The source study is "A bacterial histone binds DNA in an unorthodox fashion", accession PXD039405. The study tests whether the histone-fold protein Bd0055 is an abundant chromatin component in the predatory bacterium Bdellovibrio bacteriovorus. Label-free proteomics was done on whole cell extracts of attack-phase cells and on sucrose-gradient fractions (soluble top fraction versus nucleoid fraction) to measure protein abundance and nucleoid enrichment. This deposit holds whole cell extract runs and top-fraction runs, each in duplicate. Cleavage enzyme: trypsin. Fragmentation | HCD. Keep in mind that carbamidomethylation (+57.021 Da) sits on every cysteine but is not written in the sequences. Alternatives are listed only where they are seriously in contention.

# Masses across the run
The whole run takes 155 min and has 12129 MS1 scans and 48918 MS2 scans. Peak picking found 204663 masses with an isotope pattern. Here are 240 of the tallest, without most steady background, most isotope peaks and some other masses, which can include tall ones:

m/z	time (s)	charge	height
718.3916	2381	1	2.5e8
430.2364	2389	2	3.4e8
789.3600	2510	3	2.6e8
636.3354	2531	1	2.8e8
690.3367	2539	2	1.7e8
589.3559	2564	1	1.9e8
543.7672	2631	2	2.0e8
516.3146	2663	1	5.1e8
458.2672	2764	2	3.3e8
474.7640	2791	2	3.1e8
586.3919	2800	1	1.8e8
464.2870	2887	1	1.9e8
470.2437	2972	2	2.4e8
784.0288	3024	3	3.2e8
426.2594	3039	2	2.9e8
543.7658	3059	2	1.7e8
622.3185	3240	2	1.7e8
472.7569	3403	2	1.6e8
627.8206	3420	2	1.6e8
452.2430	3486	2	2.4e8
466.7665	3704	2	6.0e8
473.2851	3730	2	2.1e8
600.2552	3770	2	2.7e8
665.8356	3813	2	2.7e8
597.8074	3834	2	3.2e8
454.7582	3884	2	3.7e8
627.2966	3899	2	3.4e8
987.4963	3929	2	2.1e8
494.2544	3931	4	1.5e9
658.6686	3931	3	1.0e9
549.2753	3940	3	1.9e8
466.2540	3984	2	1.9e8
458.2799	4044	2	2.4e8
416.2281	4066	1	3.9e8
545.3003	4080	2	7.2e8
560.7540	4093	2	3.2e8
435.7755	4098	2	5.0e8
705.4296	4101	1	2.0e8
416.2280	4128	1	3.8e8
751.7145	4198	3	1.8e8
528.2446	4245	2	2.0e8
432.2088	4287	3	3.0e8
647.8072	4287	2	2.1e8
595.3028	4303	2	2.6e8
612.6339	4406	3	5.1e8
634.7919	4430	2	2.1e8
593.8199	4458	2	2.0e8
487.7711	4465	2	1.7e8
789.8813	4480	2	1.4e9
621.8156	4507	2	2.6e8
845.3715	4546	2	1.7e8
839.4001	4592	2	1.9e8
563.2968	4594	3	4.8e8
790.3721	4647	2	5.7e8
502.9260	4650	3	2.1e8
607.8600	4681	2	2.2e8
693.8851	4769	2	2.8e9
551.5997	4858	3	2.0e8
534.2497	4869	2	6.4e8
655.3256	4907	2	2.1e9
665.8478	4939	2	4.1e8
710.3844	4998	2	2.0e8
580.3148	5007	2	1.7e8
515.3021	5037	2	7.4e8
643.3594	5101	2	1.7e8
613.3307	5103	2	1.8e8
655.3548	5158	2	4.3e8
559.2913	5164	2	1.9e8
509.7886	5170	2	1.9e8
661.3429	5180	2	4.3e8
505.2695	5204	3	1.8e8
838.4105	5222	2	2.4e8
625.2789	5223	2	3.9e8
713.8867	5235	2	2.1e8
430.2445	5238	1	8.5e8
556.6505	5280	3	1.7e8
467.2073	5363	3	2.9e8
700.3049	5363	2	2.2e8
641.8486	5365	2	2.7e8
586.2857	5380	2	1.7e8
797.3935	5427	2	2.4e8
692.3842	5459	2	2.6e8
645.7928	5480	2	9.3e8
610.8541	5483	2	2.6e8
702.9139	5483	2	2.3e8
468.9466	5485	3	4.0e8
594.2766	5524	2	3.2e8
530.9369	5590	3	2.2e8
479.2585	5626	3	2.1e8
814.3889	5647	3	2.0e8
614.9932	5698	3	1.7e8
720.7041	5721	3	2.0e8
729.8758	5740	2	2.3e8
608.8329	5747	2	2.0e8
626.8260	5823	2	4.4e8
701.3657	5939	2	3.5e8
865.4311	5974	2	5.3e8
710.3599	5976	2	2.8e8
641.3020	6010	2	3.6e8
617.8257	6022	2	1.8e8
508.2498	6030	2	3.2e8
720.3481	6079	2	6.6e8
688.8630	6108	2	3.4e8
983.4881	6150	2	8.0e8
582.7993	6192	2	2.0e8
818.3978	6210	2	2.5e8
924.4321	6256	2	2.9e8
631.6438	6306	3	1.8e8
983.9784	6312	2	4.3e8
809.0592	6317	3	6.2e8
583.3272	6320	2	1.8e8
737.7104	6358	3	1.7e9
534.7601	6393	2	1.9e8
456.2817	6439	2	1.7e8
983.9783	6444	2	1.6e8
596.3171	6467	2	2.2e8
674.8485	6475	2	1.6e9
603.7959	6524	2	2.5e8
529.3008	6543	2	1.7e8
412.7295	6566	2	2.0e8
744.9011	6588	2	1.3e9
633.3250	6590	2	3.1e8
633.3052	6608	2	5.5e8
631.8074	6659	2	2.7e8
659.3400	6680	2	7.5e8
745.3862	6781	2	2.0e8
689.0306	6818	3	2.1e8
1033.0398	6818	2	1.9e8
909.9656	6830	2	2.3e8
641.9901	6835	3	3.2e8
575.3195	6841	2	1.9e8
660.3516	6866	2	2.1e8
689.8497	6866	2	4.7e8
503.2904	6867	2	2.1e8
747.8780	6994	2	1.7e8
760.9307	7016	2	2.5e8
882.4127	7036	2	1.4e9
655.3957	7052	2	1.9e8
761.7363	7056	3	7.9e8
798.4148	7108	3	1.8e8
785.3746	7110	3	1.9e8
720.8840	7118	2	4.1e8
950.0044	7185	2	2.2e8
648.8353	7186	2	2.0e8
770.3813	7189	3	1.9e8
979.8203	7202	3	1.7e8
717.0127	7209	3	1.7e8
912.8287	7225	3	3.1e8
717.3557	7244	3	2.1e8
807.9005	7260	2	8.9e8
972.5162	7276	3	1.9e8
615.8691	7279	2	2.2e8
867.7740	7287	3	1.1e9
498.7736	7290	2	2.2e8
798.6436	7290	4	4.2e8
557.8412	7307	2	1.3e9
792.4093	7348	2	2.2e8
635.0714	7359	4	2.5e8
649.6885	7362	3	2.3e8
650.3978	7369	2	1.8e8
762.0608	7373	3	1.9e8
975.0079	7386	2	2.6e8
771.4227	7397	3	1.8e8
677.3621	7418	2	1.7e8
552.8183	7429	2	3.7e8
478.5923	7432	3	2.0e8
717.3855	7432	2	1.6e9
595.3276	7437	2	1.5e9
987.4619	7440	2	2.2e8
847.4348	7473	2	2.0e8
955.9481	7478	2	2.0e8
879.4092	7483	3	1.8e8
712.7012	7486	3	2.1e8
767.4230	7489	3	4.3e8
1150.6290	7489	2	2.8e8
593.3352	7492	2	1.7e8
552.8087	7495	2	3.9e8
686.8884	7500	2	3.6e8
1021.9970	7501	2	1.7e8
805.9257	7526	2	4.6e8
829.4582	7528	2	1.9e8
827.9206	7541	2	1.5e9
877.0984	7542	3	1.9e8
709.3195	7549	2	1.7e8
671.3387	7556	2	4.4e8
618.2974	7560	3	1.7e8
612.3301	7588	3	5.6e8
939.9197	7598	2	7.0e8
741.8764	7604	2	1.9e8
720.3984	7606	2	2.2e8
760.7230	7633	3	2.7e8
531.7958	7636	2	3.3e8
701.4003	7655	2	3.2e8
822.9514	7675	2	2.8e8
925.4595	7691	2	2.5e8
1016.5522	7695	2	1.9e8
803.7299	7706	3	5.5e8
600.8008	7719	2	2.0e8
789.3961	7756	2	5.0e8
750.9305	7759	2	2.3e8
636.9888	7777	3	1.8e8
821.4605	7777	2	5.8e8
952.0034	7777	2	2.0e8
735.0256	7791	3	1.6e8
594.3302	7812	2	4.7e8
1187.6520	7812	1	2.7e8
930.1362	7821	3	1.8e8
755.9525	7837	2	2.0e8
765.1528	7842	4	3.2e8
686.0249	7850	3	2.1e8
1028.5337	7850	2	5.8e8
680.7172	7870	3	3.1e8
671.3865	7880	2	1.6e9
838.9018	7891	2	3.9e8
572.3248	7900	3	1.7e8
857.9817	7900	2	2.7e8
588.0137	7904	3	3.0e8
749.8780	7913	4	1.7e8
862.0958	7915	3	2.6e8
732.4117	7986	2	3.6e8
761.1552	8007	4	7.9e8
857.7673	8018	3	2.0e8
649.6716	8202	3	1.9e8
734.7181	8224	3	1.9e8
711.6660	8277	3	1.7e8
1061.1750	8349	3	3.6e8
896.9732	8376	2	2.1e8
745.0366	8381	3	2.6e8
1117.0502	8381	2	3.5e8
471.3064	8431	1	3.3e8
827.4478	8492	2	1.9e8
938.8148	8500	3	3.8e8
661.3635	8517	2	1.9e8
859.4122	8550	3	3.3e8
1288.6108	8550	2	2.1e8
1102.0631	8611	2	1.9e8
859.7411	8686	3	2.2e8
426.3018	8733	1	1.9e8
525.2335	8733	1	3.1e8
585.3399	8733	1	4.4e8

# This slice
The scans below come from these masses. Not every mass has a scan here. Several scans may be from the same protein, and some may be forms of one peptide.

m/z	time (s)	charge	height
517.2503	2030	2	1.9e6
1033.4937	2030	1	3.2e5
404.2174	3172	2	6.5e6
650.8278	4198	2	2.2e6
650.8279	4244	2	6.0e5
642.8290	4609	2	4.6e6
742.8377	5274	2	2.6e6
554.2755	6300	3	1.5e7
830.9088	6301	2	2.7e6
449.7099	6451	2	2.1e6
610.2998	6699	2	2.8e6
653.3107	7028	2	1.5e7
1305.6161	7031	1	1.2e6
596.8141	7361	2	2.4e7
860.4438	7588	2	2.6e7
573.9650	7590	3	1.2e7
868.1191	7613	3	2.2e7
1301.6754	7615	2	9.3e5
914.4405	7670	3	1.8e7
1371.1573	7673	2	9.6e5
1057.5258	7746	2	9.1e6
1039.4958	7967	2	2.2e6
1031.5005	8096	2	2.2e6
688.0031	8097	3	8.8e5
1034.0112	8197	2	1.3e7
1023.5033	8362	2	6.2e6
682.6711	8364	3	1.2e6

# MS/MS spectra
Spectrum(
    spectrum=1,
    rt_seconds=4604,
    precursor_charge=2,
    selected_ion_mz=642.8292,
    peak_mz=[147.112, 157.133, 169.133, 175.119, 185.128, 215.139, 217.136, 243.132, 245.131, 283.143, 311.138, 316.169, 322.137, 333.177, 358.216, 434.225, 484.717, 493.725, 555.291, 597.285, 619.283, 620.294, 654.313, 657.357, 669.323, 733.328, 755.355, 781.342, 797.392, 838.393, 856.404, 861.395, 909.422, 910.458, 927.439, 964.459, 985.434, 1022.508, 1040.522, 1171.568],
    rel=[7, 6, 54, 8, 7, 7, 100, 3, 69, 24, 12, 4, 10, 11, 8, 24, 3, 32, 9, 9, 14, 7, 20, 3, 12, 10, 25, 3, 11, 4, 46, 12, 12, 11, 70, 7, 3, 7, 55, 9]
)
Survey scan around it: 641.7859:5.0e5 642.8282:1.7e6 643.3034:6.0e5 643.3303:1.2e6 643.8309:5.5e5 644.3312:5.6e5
Peaks accounted for:
147.11 → y1
333.18 → y3
434.23 → y4
597.29 → y5
654.31 → y6
755.36 → y7
856.40 → y8
927.44 → y9
1040.52 → y10
1171.57 → y11
245.13 → b2
358.22 → b3
838.39 → y8-18
909.42 → y9-18
1022.51 → y10-18
217.14 → a2
157.13 → internal IA-28
185.13 → internal IA
316.17 → internal MIA
322.14 → internal TGY
Proposed peptides:
#1 IMIATTGYTGEK	near certain, 99%
Source protein: Aminomethyltransferase (gcvT, Q6MQ03)

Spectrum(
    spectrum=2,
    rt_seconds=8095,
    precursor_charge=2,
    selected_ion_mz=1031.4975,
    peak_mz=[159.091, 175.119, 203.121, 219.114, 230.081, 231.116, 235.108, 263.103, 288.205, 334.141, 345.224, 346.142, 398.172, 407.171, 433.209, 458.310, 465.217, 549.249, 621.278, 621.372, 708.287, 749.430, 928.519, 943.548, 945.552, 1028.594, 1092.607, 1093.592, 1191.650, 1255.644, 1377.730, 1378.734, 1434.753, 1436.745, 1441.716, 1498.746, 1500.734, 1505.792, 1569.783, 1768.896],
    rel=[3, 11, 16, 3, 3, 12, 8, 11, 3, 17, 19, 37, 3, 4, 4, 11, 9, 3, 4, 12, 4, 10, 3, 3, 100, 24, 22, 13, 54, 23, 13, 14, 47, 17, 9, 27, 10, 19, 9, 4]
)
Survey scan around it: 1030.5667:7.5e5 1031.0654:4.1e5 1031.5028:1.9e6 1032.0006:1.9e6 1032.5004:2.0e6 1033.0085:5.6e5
Peaks accounted for:
175.12 → y1
288.21 → y2
345.22 → y3
458.31 → y4
621.37 → y5
749.43 → y6
945.55 → y8
1255.64 → y10
1441.72 → y11
1498.75 → y12
1569.78 → y13
231.12 → b2
346.14 → b3
621.28 → b6
928.52 → y8-17
1028.59 → y9-64
1191.65 → y10-64
1377.73 → y11-64
1434.75 → y12-64
1505.79 → y13-64
203.12 → a2
219.11 → internal FA
235.11 → internal DF-28
263.10 → internal DF
334.14 → internal DFA
407.17 → internal GWY
433.21 → internal VDFA
159.09 → imm. W
1378.73 → y11-64+i
Proposed peptides:
#1 MVDFAGWYM(ox)PVQYIGLR	near certain, 99%
Source protein: Aminomethyltransferase (gcvT, Q6MQ03)

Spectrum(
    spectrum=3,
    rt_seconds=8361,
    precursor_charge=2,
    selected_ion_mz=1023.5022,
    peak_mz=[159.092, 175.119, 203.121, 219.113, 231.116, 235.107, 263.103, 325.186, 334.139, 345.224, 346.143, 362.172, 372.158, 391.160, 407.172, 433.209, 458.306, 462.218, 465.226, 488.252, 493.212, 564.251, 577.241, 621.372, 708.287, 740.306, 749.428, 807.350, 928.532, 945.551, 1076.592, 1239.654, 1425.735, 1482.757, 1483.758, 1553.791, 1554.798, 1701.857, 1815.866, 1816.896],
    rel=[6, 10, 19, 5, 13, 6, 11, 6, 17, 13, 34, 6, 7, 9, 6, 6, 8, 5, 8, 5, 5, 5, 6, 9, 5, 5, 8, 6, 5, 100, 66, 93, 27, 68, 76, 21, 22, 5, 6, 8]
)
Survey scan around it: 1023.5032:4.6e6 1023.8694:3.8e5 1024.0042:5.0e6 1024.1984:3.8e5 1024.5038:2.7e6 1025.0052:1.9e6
Compared with scan 2, this peptide measures about 15.99 Da lighter. Recurring here: scan 2's b2, b3, y1, y3, y4, y5, y6 and y8. Shifted by that mass: scan 2's y10 to 1239.65, y11 to 1425.74, y12 to 1482.76, y13 to 1553.79.
Peaks accounted for:
175.12 → y1
345.22 → y3
458.31 → y4
621.37 → y5
749.43 → y6
945.55 → y8
1076.59 → y9
1239.65 → y10
1425.74 → y11
1482.76 → y12
1553.79 → y13
231.12 → b2
346.14 → b3
493.21 → b4
564.25 → b5
807.35 → b7
928.53 → y8-17
203.12 → a2
219.11 → internal FA
235.11 → internal DF-28
263.10 → internal DF
325.19 → internal PVQ
334.14 → internal DFA
362.17 → internal VDF
391.16 → internal DFAG
407.17 → internal GWY
433.21 → internal VDFA
488.25 → internal PVQY
159.09 → imm. W
1483.76 → y12+i
1554.80 → y13+i
Proposed peptides:
#1 MVDFAGWYMPVQYIGLR	near certain, 99%
Source protein: Aminomethyltransferase (gcvT, Q6MQ03)

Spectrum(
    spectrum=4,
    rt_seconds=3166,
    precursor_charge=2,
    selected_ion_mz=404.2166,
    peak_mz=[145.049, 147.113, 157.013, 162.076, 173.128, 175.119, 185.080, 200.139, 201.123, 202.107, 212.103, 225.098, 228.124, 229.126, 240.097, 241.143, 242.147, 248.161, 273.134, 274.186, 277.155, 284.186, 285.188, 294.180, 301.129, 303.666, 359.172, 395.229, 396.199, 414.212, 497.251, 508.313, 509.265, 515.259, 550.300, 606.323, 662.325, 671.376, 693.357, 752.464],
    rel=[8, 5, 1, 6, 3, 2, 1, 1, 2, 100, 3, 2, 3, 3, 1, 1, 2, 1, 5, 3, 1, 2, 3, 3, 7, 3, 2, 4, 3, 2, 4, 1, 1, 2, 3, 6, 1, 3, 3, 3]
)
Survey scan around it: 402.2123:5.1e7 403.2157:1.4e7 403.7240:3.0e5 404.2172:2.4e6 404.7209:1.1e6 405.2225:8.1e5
Peaks accounted for: nothing assigned
Proposed peptides: unassigned

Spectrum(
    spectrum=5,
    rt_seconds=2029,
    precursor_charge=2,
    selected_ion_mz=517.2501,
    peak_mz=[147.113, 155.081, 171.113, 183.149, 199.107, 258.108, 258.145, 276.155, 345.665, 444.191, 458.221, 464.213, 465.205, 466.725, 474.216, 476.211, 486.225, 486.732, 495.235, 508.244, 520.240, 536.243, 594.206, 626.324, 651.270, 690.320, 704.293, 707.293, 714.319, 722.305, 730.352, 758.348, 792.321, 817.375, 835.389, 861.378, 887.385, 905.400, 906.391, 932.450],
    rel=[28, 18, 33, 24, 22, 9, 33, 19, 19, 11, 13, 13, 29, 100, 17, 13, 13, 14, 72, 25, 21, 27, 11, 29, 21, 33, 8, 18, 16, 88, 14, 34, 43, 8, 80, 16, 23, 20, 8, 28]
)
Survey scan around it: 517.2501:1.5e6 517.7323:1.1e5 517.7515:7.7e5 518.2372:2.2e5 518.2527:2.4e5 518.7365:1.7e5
Peaks accounted for:
147.11 → y1
276.16 → y2
651.27 → y5
722.31 → y6
835.39 → y7
932.45 → y8
466.73 → y8^2
199.11 → b2
520.24 → b5
758.35 → b7
887.39 → b8
444.19 → b8^2
258.15 → y2-18
704.29 → y6-18
817.38 → y7-18
171.11 → a2
730.35 → a7
508.24 → precursor-18^2
Proposed peptides:
#1 TPLADTHEK plus a sodium ion in place of a proton (+21.982 Da), site not determined	very likely, 90%
Source protein: Aminomethyltransferase (gcvT, Q6MQ03)

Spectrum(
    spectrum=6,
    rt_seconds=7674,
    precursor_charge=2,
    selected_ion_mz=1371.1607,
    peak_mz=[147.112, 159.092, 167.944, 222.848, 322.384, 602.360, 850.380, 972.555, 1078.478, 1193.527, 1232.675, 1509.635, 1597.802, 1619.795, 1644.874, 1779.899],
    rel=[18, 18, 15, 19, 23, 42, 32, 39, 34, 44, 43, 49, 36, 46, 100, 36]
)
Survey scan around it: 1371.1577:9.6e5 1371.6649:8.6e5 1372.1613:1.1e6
Peaks accounted for:
147.11 → y1
602.36 → y5
972.56 → y9
1232.68 → y11
850.38 → b7
1078.48 → b9
1193.53 → b10
1509.64 → b13
159.09 → imm. W
Proposed peptides:
#1 YSLYGHEIDDTTNPYEAGLGWVIK	very likely, 90%
Source protein: Aminomethyltransferase (gcvT, Q6MQ03)

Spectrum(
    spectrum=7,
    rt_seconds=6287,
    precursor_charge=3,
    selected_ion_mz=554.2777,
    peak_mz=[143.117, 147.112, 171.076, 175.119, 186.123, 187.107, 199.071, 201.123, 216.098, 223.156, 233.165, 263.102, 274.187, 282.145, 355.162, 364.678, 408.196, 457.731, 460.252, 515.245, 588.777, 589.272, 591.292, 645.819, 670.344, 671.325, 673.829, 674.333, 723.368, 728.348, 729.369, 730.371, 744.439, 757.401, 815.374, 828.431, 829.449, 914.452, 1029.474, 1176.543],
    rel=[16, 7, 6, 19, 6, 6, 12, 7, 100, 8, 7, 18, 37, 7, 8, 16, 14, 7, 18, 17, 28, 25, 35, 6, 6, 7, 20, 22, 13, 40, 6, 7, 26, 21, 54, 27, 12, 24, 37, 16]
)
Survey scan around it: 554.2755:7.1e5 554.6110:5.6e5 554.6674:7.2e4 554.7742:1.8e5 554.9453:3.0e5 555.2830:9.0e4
Peaks accounted for:
175.12 → y1
274.19 → y2
460.25 → y4
591.29 → y5
728.35 → y6
364.68 → y6^2
815.37 → y7
408.20 → y7^2
914.45 → y8
457.73 → y8^2
1029.47 → y9
515.25 → y9^2
1176.54 → y10
588.78 → y10^2
673.83 → y12^2
723.37 → y13^2
216.10 → b2
199.07 → b2-17
355.16 → b4-17
828.43 → b8-18
187.11 → internal VS
263.10 → internal FD
674.33 → y12^2+i
Proposed peptides:
#1 TNVGLFDVSHMGEVR	near certain, 99%
Source protein: Aminomethyltransferase (gcvT, Q6MQ03)

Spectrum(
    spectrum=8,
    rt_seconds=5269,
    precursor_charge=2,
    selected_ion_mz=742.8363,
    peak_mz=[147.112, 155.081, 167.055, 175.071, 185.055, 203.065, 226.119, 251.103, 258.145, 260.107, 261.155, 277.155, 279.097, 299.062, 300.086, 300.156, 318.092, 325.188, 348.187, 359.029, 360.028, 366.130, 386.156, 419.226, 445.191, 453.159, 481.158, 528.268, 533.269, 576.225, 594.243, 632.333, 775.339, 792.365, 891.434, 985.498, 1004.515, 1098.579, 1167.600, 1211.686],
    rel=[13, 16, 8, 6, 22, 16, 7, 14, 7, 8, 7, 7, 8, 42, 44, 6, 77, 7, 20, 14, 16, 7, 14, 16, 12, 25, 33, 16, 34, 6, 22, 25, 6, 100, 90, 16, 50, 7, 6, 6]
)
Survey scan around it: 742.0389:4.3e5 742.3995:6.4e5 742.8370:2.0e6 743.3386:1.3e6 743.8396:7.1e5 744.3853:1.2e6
Peaks accounted for:
147.11 → y1
261.16 → y2
348.19 → y3
419.23 → y4
533.27 → y5
632.33 → y6
792.37 → y7
891.43 → y8
1004.52 → y9
203.07 → b2
318.09 → b3
481.16 → b4
594.24 → b5
775.34 → y7-17
185.06 → b2-18
300.09 → b3-18
576.23 → b5-18
175.07 → a2
453.16 → a4
251.10 → internal DY-28
260.11 → internal VC
277.16 → internal YL
279.10 → internal DY
366.13 → internal SDY
Proposed peptides:
#1 DSDYLVCVNASNK	near certain, 99%
Source protein: Aminomethyltransferase (gcvT, Q6MQ03)

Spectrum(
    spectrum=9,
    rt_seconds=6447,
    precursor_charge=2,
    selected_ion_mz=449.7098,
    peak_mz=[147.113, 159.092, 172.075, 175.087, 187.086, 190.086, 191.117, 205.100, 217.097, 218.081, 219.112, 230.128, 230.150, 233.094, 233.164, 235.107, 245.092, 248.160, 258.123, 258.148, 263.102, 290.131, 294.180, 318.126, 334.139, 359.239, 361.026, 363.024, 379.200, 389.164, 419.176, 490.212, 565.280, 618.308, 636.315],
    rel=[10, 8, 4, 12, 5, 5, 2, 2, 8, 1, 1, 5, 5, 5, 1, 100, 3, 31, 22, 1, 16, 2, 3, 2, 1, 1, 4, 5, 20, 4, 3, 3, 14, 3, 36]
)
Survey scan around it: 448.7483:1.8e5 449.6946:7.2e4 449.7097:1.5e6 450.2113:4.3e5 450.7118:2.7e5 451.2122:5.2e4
Peaks accounted for:
147.11 → y1
248.16 → y2
379.20 → y3
565.28 → y4
636.32 → y5
263.10 → b2
334.14 → b3
230.15 → y2-18
618.31 → y5-18
245.09 → b2-18
235.11 → a2
191.12 → internal FA-28
205.10 → internal MT-28
219.11 → internal FA
230.13 → internal AW-28
233.09 → internal MT
258.12 → internal AW
290.13 → internal WM-28
318.13 → internal WM
389.16 → internal AWM
419.18 → internal WMT
490.21 → internal AWMT
159.09 → imm. W
Proposed peptides:
#1 DFAWMTK	near certain, 99%
Source protein: Aminomethyltransferase (gcvT, Q6MQ03)

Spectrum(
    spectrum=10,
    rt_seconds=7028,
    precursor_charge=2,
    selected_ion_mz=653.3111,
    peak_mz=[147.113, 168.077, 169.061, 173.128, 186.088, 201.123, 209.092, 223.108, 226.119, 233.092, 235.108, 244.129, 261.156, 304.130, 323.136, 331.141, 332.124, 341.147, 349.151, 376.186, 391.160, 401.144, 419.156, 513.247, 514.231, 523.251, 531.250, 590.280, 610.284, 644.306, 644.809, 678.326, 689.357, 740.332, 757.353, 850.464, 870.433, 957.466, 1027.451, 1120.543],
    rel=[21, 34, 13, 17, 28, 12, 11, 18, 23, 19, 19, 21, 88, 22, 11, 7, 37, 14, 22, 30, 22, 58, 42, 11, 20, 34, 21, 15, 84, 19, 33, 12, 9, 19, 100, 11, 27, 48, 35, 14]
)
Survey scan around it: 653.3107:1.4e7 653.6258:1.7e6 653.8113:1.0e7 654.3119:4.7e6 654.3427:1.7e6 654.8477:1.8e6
Peaks accounted for:
147.11 → y1
261.16 → y2
376.19 → y3
523.25 → y4
610.28 → y5
757.35 → y6
870.43 → y7
957.47 → y8
186.09 → b2
349.15 → b3
244.13 → y2-17
740.33 → y6-17
168.08 → b2-18
169.06 → b2-17
331.14 → b3-18
332.12 → b3-17
419.16 → b4-17
678.33 → b6-18
1027.45 → b9-18
644.31 → precursor-18^2
173.13 → internal SL-28
201.12 → internal SL
235.11 → internal FS
Proposed peptides:
#1 QGYSLFSFDNK	near certain, 99%
Source protein: Aminomethyltransferase (gcvT, Q6MQ03)

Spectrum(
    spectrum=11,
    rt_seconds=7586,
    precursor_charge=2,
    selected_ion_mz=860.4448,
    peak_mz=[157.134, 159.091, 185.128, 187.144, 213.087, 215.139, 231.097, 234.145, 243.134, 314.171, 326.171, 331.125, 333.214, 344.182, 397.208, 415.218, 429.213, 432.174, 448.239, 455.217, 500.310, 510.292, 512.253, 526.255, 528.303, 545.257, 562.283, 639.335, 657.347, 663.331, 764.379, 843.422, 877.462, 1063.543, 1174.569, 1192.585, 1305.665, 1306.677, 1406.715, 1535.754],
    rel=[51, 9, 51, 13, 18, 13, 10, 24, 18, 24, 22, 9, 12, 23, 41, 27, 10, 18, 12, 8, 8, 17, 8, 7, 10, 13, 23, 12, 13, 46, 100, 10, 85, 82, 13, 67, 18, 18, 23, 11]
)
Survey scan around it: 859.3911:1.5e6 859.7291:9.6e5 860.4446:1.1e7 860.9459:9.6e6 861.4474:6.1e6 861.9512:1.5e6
Peaks accounted for:
234.15 → y2
333.21 → y3
448.24 → y4
562.28 → y5
663.33 → y6
764.38 → y7
877.46 → y8
1063.54 → y9
1192.59 → y10
1305.67 → y11
1406.72 → y12
1535.75 → y13
185.13 → b2
314.17 → b3
415.22 → b4
528.30 → b5
657.35 → b6
843.42 → b7
545.26 → y5-17
1174.57 → y10-18
397.21 → b4-18
510.29 → b5-18
639.34 → b6-18
157.13 → a2
500.31 → a5
187.14 → internal TL-28
213.09 → internal ET-18
215.14 → internal TL
231.10 → internal ET
243.13 → internal LE
326.17 → internal LET-18
331.13 → internal TND
344.18 → internal LET
429.21 → internal LEW
432.17 → internal TTND
159.09 → imm. W
1306.68 → y11+i
Proposed peptides:
#1 ALETLEWLTTNDVSK	near certain, 99%
Source protein: Aminomethyltransferase (gcvT, Q6MQ03)

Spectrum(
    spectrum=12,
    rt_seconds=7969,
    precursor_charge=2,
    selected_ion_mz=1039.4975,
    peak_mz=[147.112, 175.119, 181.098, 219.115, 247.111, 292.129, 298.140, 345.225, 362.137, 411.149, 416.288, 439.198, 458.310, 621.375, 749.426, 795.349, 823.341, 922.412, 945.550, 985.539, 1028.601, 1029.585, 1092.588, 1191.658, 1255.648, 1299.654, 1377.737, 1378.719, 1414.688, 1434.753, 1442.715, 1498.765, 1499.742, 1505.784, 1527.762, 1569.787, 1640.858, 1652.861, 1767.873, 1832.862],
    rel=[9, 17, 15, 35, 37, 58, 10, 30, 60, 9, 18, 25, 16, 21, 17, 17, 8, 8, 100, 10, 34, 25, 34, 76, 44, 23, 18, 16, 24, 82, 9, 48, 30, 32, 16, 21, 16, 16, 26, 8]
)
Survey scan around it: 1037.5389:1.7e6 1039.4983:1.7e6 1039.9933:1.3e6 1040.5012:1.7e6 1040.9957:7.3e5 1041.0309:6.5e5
Relative to scan 2, this peptide measures about 16.00 Da heavier. The peaks in common include that scan's y3, y4, y5, y6, y8, y10, y12 and y13. Moved by the same mass: scan 2's b2 to 247.11, b3 to 362.14.
Peaks accounted for:
175.12 → y1
345.23 → y3
458.31 → y4
621.38 → y5
749.43 → y6
945.55 → y8
1092.59 → y9
1255.65 → y10
1498.77 → y12
1569.79 → y13
247.11 → b2
362.14 → b3
823.34 → b7
1191.66 → y10-64
1377.74 → y11-64
1434.75 → y12-64
1505.78 → y13-64
1652.86 → y14-64
1767.87 → y15-64
298.14 → b3-64
922.41 → b8-64
219.12 → a2
795.35 → a7
292.13 → internal QY
Proposed peptides:
#1 M(ox)VDFAGWYM(ox)PVQYIGLR	near certain, 99%
Source protein: Aminomethyltransferase (gcvT, Q6MQ03)

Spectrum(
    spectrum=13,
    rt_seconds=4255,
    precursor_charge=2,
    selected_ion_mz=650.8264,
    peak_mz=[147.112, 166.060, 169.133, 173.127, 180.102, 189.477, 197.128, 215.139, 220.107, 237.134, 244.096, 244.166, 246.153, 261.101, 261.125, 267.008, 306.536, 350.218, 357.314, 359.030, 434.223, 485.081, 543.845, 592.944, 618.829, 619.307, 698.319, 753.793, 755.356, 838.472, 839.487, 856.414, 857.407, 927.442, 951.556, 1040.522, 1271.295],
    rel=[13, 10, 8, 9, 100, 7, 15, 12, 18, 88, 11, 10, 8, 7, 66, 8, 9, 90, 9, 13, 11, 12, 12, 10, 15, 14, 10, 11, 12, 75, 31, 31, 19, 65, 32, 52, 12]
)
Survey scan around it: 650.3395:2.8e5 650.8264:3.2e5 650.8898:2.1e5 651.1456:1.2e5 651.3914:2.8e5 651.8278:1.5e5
Compared with scan 1, this peptide measures about 15.99 Da heavier. Shared peaks include scan 1's y1, y4, y7, y9 and y10. Shifted by that mass: scan 1's b2 to 261.13.
Peaks accounted for:
147.11 → y1
434.22 → y4
755.36 → y7
927.44 → y9
1040.52 → y10
261.13 → b2
197.13 → b2-64
618.83 → precursor-64^2
Proposed peptides:
#1 IM(ox)IATTGYTGEK	near certain, 99%
Source protein: Aminomethyltransferase (gcvT, Q6MQ03)

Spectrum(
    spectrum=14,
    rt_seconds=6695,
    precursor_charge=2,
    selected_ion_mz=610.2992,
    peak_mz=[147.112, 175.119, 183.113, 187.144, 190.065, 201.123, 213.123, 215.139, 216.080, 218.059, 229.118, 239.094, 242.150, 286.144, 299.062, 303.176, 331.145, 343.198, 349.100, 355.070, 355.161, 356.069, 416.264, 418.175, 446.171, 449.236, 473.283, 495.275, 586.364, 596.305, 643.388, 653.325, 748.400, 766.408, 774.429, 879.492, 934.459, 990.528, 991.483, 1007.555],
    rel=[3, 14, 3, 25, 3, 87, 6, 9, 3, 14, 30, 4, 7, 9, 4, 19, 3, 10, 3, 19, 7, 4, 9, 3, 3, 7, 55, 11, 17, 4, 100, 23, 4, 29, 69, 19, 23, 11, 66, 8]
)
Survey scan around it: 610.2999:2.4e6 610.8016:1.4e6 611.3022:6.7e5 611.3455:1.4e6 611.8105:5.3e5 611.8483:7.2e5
Peaks accounted for:
175.12 → y1
303.18 → y3
416.26 → y4
473.28 → y5
586.36 → y6
643.39 → y7
774.43 → y8
934.46 → y9
991.48 → y10
229.12 → b2
446.17 → b4
201.12 → a2
418.18 → a4
190.07 → internal GC-28
218.06 → internal GC
242.15 → internal LGA
331.15 → internal LGC
349.10 → internal GCM
Proposed peptides:
#1 DLGCMGIGLGAR	near certain, 99%
Source protein: Aminomethyltransferase (gcvT, Q6MQ03)

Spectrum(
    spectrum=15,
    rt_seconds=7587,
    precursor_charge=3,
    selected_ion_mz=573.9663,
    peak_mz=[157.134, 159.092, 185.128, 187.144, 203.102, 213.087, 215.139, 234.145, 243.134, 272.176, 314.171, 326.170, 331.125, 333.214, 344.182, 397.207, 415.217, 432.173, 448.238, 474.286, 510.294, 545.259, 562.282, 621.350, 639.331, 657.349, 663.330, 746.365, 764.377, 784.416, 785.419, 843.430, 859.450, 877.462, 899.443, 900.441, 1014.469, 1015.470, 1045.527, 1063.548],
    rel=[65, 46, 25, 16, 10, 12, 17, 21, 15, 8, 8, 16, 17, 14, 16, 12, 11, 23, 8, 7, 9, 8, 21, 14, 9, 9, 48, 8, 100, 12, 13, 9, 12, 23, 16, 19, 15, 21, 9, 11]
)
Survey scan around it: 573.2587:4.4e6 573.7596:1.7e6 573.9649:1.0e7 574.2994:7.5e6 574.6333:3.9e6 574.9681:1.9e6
The same neutral mass as scan 11, at another charge and at about the same time. Recurring here: that scan's y2, y3, y4, y5, y6, y7, y8 and y9.
Peaks accounted for:
234.15 → y2
333.21 → y3
448.24 → y4
562.28 → y5
663.33 → y6
764.38 → y7
877.46 → y8
1063.55 → y9
185.13 → b2
314.17 → b3
415.22 → b4
657.35 → b6
843.43 → b7
545.26 → y5-17
746.37 → y7-18
859.45 → y8-18
1045.53 → y9-18
397.21 → b4-18
510.29 → b5-18
639.33 → b6-18
157.13 → a2
187.14 → internal TL-28
203.10 → internal TT
215.14 → internal TL
243.13 → internal LE
326.17 → internal LET-18
331.13 → internal TND
344.18 → internal LET
432.17 → internal TTND
159.09 → imm. W
Proposed peptides:
#1 ALETLEWLTTNDVSK	near certain, 99%
Source protein: Aminomethyltransferase (gcvT, Q6MQ03)

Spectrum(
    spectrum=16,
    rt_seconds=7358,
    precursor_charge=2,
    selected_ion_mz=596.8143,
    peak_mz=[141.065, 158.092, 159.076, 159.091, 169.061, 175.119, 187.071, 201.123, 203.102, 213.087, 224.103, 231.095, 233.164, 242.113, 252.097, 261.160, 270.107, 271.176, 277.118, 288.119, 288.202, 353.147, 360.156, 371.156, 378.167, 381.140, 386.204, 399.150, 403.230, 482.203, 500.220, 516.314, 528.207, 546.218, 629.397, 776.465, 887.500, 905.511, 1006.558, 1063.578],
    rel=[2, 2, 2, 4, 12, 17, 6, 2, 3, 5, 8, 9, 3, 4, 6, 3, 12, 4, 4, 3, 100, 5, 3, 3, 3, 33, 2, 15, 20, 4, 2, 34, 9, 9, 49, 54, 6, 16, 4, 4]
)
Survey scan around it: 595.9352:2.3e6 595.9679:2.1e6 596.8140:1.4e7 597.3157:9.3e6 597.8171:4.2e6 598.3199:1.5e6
Peaks accounted for:
175.12 → y1
288.20 → y2
403.23 → y3
516.31 → y4
629.40 → y5
776.47 → y6
905.51 → y7
1006.56 → y8
1063.58 → y9
187.07 → b2
288.12 → b3
158.09 → y1-17
271.18 → y2-17
386.20 → y3-17
887.50 → y7-18
169.06 → b2-18
270.11 → b3-18
399.15 → b4-18
546.22 → b5-18
159.08 → a2
203.10 → internal TE-28
213.09 → internal TE-18
231.10 → internal TE
233.16 → internal FL-28
261.16 → internal FL
277.12 → internal EF
360.16 → internal TEF-18
378.17 → internal TEF
Proposed peptides:
#1 EGTEFLLDIR	near certain, 99%
Source protein: Aminomethyltransferase (gcvT, Q6MQ03)

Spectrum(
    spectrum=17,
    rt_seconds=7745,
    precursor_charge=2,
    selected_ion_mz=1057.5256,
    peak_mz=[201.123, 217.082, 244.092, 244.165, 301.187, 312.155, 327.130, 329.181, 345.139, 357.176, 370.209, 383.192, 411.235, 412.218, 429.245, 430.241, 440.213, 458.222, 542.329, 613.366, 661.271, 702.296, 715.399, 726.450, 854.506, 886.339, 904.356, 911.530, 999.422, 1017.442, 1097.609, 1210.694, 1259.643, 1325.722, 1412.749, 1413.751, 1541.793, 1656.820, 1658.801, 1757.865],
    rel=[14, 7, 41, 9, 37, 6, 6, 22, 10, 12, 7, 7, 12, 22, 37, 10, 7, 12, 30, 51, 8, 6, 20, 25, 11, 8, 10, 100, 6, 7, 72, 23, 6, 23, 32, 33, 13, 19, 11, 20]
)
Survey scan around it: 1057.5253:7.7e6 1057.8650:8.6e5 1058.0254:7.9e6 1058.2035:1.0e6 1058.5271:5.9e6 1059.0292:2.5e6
Peaks accounted for:
244.17 → y2
301.19 → y3
429.25 → y4
542.33 → y5
613.37 → y6
726.45 → y7
854.51 → y8
911.53 → y9
1097.61 → y10
1210.69 → y11
1325.72 → y12
1412.75 → y13
1541.79 → y14
1656.82 → y15
1757.87 → y16
244.09 → b3
357.18 → b4
458.22 → b5
702.30 → b7
904.36 → b9
1017.44 → b10
411.24 → y4-18
412.22 → y4-17
440.21 → b5-18
886.34 → b9-18
999.42 → b10-18
329.18 → a4
217.08 → internal TD
370.21 → internal GQIA
1413.75 → y13+i
Proposed peptides:
#1 GADITDESDLWGQIAIQGPK	near certain, 99%
Source protein: Aminomethyltransferase (gcvT, Q6MQ03)

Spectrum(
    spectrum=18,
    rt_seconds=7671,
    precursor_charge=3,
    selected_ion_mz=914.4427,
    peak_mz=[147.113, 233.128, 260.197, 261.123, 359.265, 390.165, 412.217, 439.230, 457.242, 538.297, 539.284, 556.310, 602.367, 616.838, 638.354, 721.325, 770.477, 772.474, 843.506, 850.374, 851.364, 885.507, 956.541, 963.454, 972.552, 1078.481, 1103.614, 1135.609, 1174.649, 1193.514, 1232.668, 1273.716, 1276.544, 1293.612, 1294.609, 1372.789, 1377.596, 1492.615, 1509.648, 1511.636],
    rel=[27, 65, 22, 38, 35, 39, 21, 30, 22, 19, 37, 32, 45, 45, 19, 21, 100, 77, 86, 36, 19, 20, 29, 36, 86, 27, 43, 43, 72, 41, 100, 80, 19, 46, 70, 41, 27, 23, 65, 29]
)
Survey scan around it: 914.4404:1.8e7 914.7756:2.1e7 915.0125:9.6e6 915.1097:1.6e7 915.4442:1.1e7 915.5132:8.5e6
The same neutral mass as scan 6, at another charge and at about the same time. The peaks in common include that scan's b7, b9, b10, b13, y1, y5, y9 and y11.
Peaks accounted for:
147.11 → y1
260.20 → y2
359.27 → y3
602.37 → y5
772.47 → y7
843.51 → y8
972.55 → y9
1135.61 → y10
1232.67 → y11
616.84 → y11^2
721.33 → b6
850.37 → b7
963.45 → b8
1078.48 → b9
1193.51 → b10
1509.65 → b13
1276.54 → b11-18
1377.60 → b12-18
1492.62 → b13-17
233.13 → internal PY-28
261.12 → internal PY
390.17 → internal PYE
Proposed peptides:
#1 YSLYGHEIDDTTNPYEAGLGWVIK	near certain, 99%
Source protein: Aminomethyltransferase (gcvT, Q6MQ03)

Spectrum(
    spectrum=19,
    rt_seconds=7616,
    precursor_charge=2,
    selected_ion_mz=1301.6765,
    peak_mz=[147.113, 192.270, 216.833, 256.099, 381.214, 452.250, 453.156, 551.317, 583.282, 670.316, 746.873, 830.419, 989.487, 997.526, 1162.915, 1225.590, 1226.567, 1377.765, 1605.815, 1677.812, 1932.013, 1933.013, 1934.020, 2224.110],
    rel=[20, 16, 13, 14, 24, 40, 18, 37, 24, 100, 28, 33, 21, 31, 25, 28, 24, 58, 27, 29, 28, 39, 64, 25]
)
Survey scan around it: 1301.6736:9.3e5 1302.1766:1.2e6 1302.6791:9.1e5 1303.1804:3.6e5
Peaks accounted for:
147.11 → y1
381.21 → y3
452.25 → y4
551.32 → y5
997.53 → y9
1377.77 → y13
1933.01 → y18
583.28 → b6
670.32 → b7
1225.59 → b12
746.87 → b15^2
1605.82 → b16
1934.02 → y18+i
Proposed peptides:
#1 VTSGTHSPTLDEPIGIAFIDVAYAK	very likely, 90%
Source protein: Aminomethyltransferase (gcvT, Q6MQ03)

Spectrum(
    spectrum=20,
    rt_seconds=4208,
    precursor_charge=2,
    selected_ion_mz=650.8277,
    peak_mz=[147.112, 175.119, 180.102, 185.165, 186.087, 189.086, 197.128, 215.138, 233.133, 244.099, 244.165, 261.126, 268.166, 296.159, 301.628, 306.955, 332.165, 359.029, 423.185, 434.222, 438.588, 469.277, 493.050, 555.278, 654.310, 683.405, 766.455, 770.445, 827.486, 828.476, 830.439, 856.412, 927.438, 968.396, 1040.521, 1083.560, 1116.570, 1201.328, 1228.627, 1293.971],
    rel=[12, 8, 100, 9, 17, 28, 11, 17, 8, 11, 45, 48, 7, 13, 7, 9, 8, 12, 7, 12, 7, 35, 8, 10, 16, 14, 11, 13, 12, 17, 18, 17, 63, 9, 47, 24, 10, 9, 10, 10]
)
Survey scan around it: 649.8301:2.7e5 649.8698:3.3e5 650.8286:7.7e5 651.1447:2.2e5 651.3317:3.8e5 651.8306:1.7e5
Same precursor as scan 13. Shared peaks include that scan's b2, y1, y4, y9 and y10.
Peaks accounted for:
147.11 → y1
434.22 → y4
654.31 → y6
856.41 → y8
927.44 → y9
1040.52 → y10
261.13 → b2
197.13 → b2-64
233.13 → a2
332.17 → internal M(ox)IA
423.19 → internal TTGY
Proposed peptides:
#1 IM(ox)IATTGYTGEK	near certain, 99%
Source protein: Aminomethyltransferase (gcvT, Q6MQ03)

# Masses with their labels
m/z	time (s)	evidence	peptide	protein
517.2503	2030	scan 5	TPLADTHEK plus a sodium ion in place of a proton (+21.982 Da), site not determined	gcvT
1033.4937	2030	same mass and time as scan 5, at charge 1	TPLADTHEK plus a sodium ion in place of a proton (+21.982 Da), site not determined	gcvT
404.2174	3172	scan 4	unknown	-
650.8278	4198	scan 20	IM(ox)IATTGYTGEK	gcvT
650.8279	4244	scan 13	IM(ox)IATTGYTGEK	gcvT
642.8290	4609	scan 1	IMIATTGYTGEK	gcvT
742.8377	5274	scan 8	DSDYLVCVNASNK	gcvT
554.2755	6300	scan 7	TNVGLFDVSHMGEVR	gcvT
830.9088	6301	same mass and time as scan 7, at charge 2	TNVGLFDVSHMGEVR	gcvT
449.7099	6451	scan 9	DFAWMTK	gcvT
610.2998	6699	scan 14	DLGCMGIGLGAR	gcvT
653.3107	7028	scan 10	QGYSLFSFDNK	gcvT
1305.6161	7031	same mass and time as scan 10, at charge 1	QGYSLFSFDNK	gcvT
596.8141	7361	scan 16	EGTEFLLDIR	gcvT
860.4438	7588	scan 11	ALETLEWLTTNDVSK	gcvT
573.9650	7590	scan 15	ALETLEWLTTNDVSK	gcvT
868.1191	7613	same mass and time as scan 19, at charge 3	VTSGTHSPTLDEPIGIAFIDVAYAK	gcvT
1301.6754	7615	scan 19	VTSGTHSPTLDEPIGIAFIDVAYAK	gcvT
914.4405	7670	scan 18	YSLYGHEIDDTTNPYEAGLGWVIK	gcvT
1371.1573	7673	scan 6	YSLYGHEIDDTTNPYEAGLGWVIK	gcvT
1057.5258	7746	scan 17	GADITDESDLWGQIAIQGPK	gcvT
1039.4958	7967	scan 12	M(ox)VDFAGWYM(ox)PVQYIGLR	gcvT
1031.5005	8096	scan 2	MVDFAGWYM(ox)PVQYIGLR	gcvT
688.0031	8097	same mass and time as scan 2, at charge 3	MVDFAGWYM(ox)PVQYIGLR	gcvT
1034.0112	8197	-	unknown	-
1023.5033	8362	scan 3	MVDFAGWYMPVQYIGLR	gcvT
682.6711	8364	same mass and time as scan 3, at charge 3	MVDFAGWYMPVQYIGLR	gcvT

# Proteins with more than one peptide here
- Scans 1, 2, 3, 5, 6, 7, 8, 9, 10, 11, 12, 13, 14, 15, 16, 17, 18, 19 and 20: 13 peptides of Aminomethyltransferase (gcvT, Q6MQ03). These scans cover residues 4-12, 17-33, 41-55, 61-75, 105-117, 120-126, 130-149, 180-191, 215-226, 235-258, 295-305 and 310-344 of its 360 residues.